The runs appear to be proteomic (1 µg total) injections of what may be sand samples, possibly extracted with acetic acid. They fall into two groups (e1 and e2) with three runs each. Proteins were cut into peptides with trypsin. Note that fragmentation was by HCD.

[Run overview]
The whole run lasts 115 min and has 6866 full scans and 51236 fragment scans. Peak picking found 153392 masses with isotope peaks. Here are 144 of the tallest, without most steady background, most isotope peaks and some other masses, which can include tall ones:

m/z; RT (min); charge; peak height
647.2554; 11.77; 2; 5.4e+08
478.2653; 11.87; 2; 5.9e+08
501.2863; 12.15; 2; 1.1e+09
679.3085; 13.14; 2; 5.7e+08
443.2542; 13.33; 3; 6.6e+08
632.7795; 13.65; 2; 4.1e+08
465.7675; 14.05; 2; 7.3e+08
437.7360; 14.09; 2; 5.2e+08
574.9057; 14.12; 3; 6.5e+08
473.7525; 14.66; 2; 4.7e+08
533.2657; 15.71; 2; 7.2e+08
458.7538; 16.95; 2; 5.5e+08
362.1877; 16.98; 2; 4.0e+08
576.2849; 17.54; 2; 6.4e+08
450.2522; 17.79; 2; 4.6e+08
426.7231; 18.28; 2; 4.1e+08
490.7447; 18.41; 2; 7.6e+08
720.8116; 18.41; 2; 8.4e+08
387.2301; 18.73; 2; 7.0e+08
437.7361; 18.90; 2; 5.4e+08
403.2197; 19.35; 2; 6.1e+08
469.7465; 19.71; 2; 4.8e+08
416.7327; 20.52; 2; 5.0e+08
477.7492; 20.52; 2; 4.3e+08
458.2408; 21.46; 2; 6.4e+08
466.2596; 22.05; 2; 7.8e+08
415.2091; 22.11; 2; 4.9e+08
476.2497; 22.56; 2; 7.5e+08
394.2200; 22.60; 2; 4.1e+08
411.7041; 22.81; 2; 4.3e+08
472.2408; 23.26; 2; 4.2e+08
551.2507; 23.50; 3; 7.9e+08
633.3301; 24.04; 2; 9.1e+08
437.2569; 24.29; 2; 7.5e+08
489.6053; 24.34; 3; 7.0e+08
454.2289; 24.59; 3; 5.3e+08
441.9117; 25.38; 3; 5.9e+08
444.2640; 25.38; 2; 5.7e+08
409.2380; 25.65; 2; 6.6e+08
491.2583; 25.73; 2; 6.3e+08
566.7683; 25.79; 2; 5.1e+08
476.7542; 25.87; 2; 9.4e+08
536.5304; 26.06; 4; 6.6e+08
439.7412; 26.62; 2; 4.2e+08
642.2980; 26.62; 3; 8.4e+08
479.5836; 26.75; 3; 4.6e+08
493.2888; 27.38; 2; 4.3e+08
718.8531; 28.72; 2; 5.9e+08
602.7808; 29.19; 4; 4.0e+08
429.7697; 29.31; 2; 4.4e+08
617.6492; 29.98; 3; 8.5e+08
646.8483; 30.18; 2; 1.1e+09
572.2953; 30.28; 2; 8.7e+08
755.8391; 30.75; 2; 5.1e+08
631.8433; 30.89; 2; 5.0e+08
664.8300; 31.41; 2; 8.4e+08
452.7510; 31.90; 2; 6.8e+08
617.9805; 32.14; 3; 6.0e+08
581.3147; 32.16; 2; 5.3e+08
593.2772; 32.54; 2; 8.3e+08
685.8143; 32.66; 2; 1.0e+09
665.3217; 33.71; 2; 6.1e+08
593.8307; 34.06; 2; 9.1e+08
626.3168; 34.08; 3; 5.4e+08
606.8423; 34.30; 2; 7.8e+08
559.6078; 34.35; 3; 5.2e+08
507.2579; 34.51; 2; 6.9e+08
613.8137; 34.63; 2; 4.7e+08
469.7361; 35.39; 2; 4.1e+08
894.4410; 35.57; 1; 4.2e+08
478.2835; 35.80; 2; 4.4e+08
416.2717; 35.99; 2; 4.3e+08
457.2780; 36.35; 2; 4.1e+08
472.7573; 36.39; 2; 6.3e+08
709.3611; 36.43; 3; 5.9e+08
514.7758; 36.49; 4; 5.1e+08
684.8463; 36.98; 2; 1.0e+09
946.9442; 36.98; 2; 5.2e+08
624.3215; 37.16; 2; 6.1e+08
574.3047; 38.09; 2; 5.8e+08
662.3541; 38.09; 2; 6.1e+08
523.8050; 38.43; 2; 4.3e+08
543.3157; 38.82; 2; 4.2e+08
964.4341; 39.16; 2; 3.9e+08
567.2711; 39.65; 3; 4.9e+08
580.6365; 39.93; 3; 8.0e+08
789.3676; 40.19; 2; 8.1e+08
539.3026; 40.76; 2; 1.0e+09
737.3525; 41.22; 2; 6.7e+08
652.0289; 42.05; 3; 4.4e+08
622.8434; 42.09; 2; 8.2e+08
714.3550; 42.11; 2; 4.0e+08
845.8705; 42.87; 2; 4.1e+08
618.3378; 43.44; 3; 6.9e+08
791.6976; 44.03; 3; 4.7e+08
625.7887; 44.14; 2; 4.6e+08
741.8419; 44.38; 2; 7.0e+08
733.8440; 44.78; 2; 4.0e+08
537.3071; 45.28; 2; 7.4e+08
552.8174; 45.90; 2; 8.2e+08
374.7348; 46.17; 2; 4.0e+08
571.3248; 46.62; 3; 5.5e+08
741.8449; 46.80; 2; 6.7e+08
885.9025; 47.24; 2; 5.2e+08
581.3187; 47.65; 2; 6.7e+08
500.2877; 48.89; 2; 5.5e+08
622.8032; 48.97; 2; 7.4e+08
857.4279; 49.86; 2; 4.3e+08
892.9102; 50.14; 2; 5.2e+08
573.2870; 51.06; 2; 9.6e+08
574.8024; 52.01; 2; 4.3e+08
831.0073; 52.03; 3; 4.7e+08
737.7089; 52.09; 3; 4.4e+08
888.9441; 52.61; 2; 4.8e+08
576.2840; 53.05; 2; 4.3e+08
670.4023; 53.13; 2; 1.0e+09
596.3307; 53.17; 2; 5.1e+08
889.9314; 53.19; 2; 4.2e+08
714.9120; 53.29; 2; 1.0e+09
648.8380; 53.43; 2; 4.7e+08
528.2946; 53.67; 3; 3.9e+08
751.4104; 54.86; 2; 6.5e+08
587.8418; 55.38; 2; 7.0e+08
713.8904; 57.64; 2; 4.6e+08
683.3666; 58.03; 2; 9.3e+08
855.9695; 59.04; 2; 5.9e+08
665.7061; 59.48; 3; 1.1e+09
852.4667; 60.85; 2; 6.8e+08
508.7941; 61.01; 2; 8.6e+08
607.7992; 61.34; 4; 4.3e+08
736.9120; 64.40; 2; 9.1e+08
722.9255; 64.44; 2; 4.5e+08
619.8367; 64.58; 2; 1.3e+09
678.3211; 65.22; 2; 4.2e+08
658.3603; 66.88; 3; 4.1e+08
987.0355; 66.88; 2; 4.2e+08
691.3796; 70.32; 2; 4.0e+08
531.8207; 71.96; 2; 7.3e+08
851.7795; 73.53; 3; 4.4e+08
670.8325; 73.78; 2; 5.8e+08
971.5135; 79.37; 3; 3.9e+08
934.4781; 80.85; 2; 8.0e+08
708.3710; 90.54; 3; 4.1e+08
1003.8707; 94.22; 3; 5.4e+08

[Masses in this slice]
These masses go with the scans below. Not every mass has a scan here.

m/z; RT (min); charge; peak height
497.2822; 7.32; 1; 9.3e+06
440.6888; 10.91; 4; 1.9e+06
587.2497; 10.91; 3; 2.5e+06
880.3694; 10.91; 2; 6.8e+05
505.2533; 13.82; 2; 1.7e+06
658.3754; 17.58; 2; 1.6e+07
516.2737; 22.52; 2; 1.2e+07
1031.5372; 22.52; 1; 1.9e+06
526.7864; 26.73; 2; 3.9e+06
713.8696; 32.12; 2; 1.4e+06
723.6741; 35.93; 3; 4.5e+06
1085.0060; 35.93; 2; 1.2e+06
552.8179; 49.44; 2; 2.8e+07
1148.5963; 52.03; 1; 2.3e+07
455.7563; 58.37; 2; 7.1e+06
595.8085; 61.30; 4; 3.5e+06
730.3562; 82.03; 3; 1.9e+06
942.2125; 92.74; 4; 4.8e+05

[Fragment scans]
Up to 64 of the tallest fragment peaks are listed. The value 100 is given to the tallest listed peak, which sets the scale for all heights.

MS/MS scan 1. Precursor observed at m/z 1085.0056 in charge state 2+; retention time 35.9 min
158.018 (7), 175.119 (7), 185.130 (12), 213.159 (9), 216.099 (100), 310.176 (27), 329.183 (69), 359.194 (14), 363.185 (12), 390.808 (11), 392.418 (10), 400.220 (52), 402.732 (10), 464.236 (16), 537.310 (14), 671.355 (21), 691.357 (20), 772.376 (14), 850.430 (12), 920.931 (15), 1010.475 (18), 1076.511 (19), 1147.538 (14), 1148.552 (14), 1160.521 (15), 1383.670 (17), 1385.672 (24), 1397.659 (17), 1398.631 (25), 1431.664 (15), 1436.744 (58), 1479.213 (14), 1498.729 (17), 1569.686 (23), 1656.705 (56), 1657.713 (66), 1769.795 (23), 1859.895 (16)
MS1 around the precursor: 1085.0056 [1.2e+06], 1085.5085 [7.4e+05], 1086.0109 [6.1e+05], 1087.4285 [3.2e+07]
Fragment annotation:
185.13 → internal LA
216.10 → b2
310.18 → y2
329.18 → b3
400.22 → b4
537.31 → y4
772.38 → b8
850.43 → y7
920.93 → y16++
1010.48 → y8
1076.51 → parent-NH3++
1147.54 → y9
1148.55 → y9 M+1
1569.69 → y13
1656.71 → y14
1657.71 → y14 M+1
1769.80 → y15
Top candidate: SQLALSGDYSHC(cam)ANQNIYK
Conf.: 0.99

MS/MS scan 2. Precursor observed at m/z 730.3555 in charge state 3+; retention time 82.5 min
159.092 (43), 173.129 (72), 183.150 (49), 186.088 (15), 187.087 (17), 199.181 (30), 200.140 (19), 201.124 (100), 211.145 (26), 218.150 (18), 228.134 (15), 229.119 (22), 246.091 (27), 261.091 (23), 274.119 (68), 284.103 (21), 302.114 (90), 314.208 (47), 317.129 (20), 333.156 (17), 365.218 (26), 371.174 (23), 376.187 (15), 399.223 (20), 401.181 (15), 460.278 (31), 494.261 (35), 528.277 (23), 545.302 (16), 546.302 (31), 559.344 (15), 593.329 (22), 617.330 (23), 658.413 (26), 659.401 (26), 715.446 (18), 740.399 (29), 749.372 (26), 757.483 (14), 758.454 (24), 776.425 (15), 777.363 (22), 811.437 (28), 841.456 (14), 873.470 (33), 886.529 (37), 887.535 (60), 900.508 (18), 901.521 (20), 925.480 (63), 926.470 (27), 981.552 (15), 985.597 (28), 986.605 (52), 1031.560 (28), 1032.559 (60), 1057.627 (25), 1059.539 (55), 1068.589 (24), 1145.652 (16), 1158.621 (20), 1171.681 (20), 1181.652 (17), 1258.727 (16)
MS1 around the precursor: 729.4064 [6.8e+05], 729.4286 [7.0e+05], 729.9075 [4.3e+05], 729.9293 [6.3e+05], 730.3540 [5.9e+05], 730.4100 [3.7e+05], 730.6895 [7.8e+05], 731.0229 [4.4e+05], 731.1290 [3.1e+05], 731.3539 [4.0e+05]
Fragment annotation:
183.15 → a2
200.14 → y2-H2O
201.12 → y2-NH3
211.15 → b2
218.15 → y2
333.16 → internal NAF
365.22 → y3
376.19 → internal FVE
399.22 → b4
494.26 → y4
528.28 → b5-H2O
593.33 → y5
617.33 → b6
740.40 → y6
777.36 → b7
811.44 → y7
925.48 → y8
Top candidate: PISTFAC(cam)MENINAFVEFAK
Conf.: 0.99

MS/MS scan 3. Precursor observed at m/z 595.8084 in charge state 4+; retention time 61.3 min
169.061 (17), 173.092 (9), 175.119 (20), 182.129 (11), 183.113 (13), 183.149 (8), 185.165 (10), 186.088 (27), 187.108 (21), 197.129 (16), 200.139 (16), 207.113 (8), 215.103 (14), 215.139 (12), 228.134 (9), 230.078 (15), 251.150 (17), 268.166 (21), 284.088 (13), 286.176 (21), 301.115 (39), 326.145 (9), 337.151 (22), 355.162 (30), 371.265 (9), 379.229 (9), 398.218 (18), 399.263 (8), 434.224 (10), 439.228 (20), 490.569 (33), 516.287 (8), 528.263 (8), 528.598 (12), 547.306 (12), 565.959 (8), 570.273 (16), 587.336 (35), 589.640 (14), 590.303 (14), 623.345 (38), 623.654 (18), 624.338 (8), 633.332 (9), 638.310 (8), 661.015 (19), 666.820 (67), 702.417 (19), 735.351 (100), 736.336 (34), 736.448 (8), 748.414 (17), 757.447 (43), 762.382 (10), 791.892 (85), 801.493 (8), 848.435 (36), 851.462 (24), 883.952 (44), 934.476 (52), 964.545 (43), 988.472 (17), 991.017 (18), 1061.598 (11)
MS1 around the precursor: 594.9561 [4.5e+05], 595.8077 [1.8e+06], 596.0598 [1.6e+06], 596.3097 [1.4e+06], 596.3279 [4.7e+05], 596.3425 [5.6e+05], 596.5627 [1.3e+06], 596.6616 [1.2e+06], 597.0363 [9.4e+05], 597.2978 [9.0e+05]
Fragment annotation:
169.06 → b2-NH3
173.09 → internal TA
175.12 → y1
186.09 → b2
187.11 → internal DV-CO
197.13 → internal LT-H2O
215.10 → internal DV
215.14 → internal LT
230.08 → internal ND
251.15 → internal IH
268.17 → internal LTA-H2O
284.09 → b3-NH3
286.18 → internal LTA
301.12 → b3
399.26 → internal LTAI
490.57 → y13+++
528.26 → y14+++
528.60 → y14+++ M+1
565.96 → y15+++
589.64 → y16+++
633.33 → y6
638.31 → y11++
661.02 → y18+++
666.82 → y12++
735.35 → y13++
762.38 → y7
791.89 → y14++
848.44 → y15++
883.95 → y16++
934.48 → y17++
988.47 → y9
991.02 → y18++
Top candidate: ANDVLTAIIHGMRPEESSANVR
Conf.: 0.99

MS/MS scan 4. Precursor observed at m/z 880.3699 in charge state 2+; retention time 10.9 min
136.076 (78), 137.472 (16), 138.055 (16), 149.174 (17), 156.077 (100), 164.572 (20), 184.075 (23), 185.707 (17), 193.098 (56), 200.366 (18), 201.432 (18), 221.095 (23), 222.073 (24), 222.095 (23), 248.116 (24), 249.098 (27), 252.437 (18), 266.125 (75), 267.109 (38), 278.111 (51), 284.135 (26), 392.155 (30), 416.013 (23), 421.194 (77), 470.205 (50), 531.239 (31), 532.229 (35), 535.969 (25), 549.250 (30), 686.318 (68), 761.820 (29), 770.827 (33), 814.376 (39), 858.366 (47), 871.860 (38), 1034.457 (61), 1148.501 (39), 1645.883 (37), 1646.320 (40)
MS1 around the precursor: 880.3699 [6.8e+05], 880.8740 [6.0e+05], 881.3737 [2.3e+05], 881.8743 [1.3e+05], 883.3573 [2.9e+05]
Fragment annotation:
136.08 → Y immonium
156.08 → y1
193.10 → a2
221.10 → b2
266.13 → y2-H2O
267.11 → y2-NH3
278.11 → b3
284.14 → y2
392.16 → internal YNN
421.19 → y3
531.24 → y4-H2O
532.23 → y4-NH3
549.25 → y4
686.32 → y5
761.82 → y13-NH3++
814.38 → y6
871.86 → parent-NH3++
1034.46 → y8
1148.50 → y9
Top candidate: GYGGYNNGYQHQHQH
Conf.: 0.99

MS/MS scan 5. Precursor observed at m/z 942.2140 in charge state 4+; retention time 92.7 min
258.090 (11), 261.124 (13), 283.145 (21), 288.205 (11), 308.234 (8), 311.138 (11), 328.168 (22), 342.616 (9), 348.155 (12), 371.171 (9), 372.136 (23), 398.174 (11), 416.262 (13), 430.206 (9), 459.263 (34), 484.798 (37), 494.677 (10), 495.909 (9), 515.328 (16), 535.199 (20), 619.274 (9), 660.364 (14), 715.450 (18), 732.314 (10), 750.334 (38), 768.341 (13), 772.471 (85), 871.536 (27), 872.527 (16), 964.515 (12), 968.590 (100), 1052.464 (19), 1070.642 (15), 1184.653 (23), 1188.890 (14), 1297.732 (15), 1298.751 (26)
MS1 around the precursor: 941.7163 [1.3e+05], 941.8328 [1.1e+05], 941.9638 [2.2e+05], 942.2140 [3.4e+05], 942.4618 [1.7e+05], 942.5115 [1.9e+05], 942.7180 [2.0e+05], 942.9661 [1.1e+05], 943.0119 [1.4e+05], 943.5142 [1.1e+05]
Fragment annotation:
258.09 → internal PC(cam)
261.12 → internal PY
283.15 → a2
288.21 → y2
311.14 → b2
348.16 → internal YSP
371.17 → internal PSW
372.14 → internal NPC(cam)
398.17 → b3
416.26 → y3
484.80 → y9++
515.33 → y4
535.20 → internal PC(cam)NY
715.45 → y6
750.33 → b6-H2O
768.34 → b6
772.47 → y7
871.54 → y8
964.52 → y17-NH3++
968.59 → y9
1184.65 → y11
1297.73 → y12
Top candidate: FYSPSWPYSYIGEQNPC(cam)NYILDTPVGSLVQIR as its M+2 isotope
Conf.: 0.85

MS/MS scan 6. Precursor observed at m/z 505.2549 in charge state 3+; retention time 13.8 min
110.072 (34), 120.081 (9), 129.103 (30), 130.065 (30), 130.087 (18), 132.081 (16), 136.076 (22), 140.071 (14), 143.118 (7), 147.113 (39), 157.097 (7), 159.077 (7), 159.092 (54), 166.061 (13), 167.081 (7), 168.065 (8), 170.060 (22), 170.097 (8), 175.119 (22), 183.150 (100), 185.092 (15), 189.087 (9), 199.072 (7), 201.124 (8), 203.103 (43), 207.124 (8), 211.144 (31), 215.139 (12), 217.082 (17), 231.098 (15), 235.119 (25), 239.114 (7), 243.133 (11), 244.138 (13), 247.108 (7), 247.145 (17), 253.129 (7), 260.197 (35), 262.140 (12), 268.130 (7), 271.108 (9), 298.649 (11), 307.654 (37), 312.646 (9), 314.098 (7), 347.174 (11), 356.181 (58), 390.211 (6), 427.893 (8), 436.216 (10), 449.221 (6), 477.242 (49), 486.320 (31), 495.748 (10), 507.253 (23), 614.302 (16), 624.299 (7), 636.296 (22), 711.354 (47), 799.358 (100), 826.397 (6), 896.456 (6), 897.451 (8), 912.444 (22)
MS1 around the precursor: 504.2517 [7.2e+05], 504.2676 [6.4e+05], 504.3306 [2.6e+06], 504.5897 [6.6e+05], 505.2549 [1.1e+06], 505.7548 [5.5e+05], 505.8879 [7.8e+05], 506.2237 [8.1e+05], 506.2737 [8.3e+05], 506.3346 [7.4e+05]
Fragment annotation:
110.07 → H immonium
129.10 → y1-H2O
130.09 → y1-NH3
147.11 → y1
189.09 → y3++
203.10 → a2
231.10 → b2
262.14 → y2
449.22 → y8++
826.40 → y7
897.45 → y8
Top candidate: TEPSTVAIHQAN(deam)DK as its M+2 isotope
Conf.: 0.35
Next best: TEPSTVAIHQ(deam)ANDK as its M+2 isotope - 0.10; LEFDLVSM(ox)TSDLK - 0.05

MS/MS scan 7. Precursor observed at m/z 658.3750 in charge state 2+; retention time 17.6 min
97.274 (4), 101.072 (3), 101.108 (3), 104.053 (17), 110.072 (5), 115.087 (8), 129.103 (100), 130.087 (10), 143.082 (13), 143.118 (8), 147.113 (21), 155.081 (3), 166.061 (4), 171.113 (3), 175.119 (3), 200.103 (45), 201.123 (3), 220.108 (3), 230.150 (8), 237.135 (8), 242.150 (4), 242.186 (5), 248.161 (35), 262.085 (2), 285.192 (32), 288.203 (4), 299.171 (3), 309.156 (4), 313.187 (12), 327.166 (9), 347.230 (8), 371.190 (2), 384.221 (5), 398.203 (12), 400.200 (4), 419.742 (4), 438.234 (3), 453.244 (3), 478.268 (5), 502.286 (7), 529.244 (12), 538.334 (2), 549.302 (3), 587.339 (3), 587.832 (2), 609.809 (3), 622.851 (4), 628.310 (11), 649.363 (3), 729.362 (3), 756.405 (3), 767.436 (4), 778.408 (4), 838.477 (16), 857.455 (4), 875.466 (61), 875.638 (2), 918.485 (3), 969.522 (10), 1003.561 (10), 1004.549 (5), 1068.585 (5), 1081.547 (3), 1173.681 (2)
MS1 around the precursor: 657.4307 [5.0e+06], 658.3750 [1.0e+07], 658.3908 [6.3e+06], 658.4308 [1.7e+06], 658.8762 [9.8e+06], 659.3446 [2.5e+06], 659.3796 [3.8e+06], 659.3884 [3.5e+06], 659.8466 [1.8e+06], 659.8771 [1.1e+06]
Fragment annotation:
101.07 → Q immonium
101.11 → K immonium
104.05 → M immonium
115.09 → a2
129.10 → y1-H2O
130.09 → y1-NH3
143.08 → b2
143.12 → internal GL-CO
147.11 → y1
171.11 → internal GL
200.10 → b3
201.12 → internal VT
230.15 → y2-H2O
242.15 → internal AGL
242.19 → internal LK
248.16 → y2
285.19 → a4
309.16 → internal PTQ-H2O
313.19 → b4
327.17 → internal PTQ
347.23 → y3
384.22 → b8++
398.20 → internal PTQA
419.74 → b9++
438.23 → y8++
478.27 → y4
502.29 → y9++
529.24 → internal PTQAM
538.33 → b6
549.30 → y5
587.34 → y11++
622.85 → y12++
628.31 → internal PTQAMV
649.36 → parent-H2O++
767.44 → b8
778.41 → y7
838.48 → b9
857.46 → y8-H2O
875.47 → y8
969.52 → b10
1003.56 → y9
1068.59 → b11
1173.68 → y11
Top candidate: AAGLKPTQAMVTK
Conf.: 0.99

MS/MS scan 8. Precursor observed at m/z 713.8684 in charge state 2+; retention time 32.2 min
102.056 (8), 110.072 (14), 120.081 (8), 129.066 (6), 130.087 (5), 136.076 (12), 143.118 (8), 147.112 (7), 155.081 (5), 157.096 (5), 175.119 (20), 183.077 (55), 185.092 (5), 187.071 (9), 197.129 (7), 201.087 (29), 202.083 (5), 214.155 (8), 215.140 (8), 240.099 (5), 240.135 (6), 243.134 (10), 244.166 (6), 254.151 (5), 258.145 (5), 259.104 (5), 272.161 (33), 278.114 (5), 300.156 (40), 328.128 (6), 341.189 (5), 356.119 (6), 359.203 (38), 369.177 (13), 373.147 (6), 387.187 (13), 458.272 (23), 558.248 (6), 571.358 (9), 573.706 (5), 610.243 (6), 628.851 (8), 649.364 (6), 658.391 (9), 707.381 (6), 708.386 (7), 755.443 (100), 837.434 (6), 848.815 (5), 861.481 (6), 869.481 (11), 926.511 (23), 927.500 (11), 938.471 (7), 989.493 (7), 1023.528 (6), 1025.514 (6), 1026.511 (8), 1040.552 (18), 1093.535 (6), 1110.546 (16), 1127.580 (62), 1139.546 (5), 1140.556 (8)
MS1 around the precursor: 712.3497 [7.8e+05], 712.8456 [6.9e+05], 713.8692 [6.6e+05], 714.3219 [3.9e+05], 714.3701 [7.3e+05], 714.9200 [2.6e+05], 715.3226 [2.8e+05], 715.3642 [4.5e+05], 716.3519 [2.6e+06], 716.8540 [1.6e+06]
Fragment annotation:
102.06 → a1
157.10 → internal PS-CO
175.12 → y1
183.08 → b2-H2O
185.09 → internal PS
201.09 → b2
202.08 → internal SN
240.14 → internal AVS-H2O
258.15 → internal AVS
259.10 → internal SNG
272.16 → a3
300.16 → b3
341.19 → y3-H2O
359.20 → y3
369.18 → b4-H2O
373.15 → internal SNGN
387.19 → b4
458.27 → y4
558.25 → b6
571.36 → y5
658.39 → y6
755.44 → y7
869.48 → y8
926.51 → y9
1023.53 → y10-NH3
1040.55 → y10
1110.55 → y11-NH3
1127.58 → y11
Top candidate: (ac)-SAVSNGNPSIVSPR
Conf.: 0.99

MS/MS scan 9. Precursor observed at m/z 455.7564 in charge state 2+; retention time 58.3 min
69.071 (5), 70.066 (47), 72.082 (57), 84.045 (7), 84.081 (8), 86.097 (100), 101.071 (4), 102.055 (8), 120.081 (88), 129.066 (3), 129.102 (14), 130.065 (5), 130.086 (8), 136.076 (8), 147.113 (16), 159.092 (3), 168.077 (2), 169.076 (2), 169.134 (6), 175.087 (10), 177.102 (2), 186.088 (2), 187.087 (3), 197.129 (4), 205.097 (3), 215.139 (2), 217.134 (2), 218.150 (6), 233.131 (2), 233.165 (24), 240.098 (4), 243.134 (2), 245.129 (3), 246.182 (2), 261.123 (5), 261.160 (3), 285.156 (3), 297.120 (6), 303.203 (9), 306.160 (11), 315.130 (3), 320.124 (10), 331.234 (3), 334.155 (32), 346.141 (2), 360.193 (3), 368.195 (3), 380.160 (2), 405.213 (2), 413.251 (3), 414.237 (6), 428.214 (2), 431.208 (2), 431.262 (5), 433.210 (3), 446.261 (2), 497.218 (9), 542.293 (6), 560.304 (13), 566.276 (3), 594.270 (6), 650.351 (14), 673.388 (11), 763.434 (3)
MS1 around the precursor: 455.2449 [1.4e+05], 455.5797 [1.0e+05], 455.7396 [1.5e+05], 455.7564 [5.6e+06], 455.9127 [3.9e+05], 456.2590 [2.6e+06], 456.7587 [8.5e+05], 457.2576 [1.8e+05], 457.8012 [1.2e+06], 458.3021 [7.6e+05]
Fragment annotation:
84.08 → K-NH3 immonium
86.10 → L/I immonium
120.08 → F immonium
129.10 → y1-H2O
130.09 → y1-NH3
147.11 → y1
177.10 → internal GF-CO
205.10 → internal GF
218.15 → y2
233.17 → a2
261.16 → b2
320.12 → internal GFD
331.23 → y3
433.21 → internal LGFD
446.26 → y4
650.35 → y6
763.43 → y7
Top candidate: FLGFDLAK
Conf.: 0.99
Probably co-isolated: FWYPVIEQGVK, 3+, precursor 455.91. Ions: y2 246.18, y3 303.20, b2 334.16, y4 431.26, b3 497.22, y5 560.30, b4 594.27, y6 673.39

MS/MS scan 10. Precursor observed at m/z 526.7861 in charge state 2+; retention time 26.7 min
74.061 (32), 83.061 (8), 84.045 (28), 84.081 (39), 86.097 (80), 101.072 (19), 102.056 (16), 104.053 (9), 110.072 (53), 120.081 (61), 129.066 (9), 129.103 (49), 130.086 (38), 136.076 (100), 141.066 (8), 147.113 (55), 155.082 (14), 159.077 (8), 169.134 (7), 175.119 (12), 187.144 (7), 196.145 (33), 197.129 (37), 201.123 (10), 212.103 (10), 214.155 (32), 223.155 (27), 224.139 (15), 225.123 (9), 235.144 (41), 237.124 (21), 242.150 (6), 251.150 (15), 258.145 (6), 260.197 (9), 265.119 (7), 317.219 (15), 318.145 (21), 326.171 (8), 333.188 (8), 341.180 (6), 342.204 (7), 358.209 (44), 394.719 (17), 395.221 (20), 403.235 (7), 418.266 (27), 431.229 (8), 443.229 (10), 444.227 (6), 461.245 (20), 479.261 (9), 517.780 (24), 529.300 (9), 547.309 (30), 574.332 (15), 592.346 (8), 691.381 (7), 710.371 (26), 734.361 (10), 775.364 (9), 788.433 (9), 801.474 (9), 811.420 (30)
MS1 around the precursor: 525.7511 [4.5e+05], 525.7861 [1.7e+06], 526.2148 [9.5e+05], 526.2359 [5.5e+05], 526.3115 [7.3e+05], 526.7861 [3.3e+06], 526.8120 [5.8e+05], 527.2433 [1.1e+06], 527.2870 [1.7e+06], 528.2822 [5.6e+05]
Fragment annotation:
74.06 → T immonium
84.05 → E-H2O immonium
84.08 → K-NH3 immonium
86.10 → L/I immonium
101.07 → a1
102.06 → E immonium
129.10 → y1-H2O
130.09 → y1-NH3
136.08 → Y immonium
141.07 → internal TG-H2O
147.11 → y1
159.08 → internal TG
201.12 → y4-NH3++
214.16 → a2
224.14 → b2-H2O
225.12 → b2-NH3
237.12 → internal TY-CO
242.15 → b2
260.20 → y2
265.12 → internal TY
317.22 → y3
326.17 → b3-NH3
418.27 → y4
517.78 → parent-H2O++
529.30 → y5-H2O
547.31 → y5
710.37 → y6
775.36 → b7-H2O
811.42 → y7
Top candidate: QLTYETGLK
Conf.: 0.99
Probably co-isolated: GDFC(cam)IQTGR, 2+, precursor 527.24. Ions: y1 175.12, y3 333.19, y4 461.25, y5 574.33, y6 734.36

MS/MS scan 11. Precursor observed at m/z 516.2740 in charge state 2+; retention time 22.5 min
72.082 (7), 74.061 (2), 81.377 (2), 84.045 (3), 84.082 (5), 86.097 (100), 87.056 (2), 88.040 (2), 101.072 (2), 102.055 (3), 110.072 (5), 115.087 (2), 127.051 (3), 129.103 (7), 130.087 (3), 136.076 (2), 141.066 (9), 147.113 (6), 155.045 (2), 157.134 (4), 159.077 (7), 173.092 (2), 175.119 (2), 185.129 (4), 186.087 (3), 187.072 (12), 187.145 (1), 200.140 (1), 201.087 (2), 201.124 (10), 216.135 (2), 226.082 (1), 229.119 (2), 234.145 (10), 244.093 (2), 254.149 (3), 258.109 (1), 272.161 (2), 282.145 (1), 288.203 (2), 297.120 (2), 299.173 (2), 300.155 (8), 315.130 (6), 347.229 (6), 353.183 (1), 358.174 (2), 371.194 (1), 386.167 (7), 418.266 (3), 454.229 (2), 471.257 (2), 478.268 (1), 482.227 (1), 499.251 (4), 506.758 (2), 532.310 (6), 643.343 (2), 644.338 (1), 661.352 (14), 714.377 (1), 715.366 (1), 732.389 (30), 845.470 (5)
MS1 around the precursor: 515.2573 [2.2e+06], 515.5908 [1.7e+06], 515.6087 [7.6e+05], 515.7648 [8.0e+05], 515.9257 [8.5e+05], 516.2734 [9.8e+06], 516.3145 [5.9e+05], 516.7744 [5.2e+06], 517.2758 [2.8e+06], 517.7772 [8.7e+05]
Fragment annotation:
84.05 → E-H2O immonium
84.08 → K-NH3 immonium
86.10 → L/I immonium
87.06 → N immonium
88.04 → D immonium
102.06 → E immonium
129.10 → y1-H2O
130.09 → y1-NH3
147.11 → y1
157.13 → internal IA-CO
159.08 → a2
173.09 → internal AE-CO
185.13 → internal IA
186.09 → internal NA
187.07 → b2
201.09 → internal AE
201.12 → internal LS
216.14 → y2-H2O
226.08 → internal EN-H2O
229.12 → internal DI
234.15 → y2
244.09 → internal EN
272.16 → a3
282.15 → b3-H2O
297.12 → internal AEN-H2O
299.17 → internal NAL
300.16 → b3
315.13 → internal AEN
347.23 → y3
353.18 → b4-H2O
371.19 → b4
386.17 → internal AENA
418.27 → y4
482.23 → b5-H2O
532.31 → y5
643.34 → y6-H2O
661.35 → y6
714.38 → y7-H2O
715.37 → y7-NH3
732.39 → y7
845.47 → y8
Top candidate: ADIAENALSK
Conf.: 0.99

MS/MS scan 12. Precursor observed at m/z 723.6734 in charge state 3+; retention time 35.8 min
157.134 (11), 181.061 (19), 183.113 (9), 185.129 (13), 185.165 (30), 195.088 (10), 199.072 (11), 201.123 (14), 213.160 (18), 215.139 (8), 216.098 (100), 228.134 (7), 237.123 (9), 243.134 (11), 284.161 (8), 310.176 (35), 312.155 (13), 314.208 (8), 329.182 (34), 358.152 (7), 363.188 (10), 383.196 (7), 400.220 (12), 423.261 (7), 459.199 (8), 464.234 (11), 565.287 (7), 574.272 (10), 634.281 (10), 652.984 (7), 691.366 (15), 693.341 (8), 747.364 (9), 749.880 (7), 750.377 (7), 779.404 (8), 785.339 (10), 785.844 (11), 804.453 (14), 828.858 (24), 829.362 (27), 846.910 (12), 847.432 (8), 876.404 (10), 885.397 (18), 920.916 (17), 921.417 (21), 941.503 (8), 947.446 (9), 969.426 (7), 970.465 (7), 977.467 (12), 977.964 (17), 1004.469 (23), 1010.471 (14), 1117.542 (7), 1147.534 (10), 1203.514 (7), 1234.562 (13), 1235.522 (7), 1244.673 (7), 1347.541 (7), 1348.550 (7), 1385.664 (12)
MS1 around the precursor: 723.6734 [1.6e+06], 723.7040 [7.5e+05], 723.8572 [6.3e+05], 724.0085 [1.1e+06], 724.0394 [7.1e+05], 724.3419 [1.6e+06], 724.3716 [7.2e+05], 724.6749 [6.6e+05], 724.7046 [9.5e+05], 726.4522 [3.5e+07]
The same neutral mass as scan 1, in a different charge state and at about the same time. The peaks in common include that scan's b2, b3, b4, y2, y8, y9 and y16++.
Fragment annotation:
157.13 → internal LA-CO
183.11 → internal LS-H2O
185.13 → internal LA
199.07 → b2-NH3
201.12 → internal LS
216.10 → b2
228.13 → internal NI
310.18 → y2
312.16 → b3-NH3
329.18 → b3
383.20 → b4-NH3
400.22 → b4
423.26 → y3
574.27 → y9++
779.40 → y6
785.34 → y13++
785.84 → y13++ M+1
828.86 → y14++
829.36 → y14++ M+1
876.40 → y15-H2O++
885.40 → y15++
920.92 → y16++
921.42 → b17-H2O++
977.47 → y17++
977.96 → y17++ M+1
1004.47 → b10-H2O
1010.47 → y8
1147.53 → y9
1234.56 → y10
Top candidate: SQLALSGDYSHC(cam)ANQNIYK
Conf.: 0.99
Probably co-isolated: IVTYGHLGDGNTHLNITSEK, 3+, precursor 723.70. Ions: b2 213.16, b3 314.21, y3 363.19, y4 464.23, y6 691.37, y8 941.50, y13 1385.66

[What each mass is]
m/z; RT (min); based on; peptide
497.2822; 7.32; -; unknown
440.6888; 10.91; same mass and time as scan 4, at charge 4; GYGGYNNGYQHQHQH
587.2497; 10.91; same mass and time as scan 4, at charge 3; GYGGYNNGYQHQHQH
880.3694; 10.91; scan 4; GYGGYNNGYQHQHQH
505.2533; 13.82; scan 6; TEPSTVAIHQAN(deam)DK as its M+2 isotope (only a guess)
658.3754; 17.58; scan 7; AAGLKPTQAMVTK
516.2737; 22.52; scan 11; ADIAENALSK
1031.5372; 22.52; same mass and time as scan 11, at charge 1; ADIAENALSK
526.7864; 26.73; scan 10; QLTYETGLK
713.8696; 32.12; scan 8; (ac)-SAVSNGNPSIVSPR
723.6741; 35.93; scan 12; SQLALSGDYSHC(cam)ANQNIYK
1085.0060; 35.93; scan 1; SQLALSGDYSHC(cam)ANQNIYK
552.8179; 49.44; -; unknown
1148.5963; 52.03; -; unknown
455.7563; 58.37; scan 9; FLGFDLAK
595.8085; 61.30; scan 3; ANDVLTAIIHGMRPEESSANVR
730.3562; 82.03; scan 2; PISTFAC(cam)MENINAFVEFAK
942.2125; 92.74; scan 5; FYSPSWPYSYIGEQNPC(cam)NYILDTPVGSLVQIR as its M+2 isotope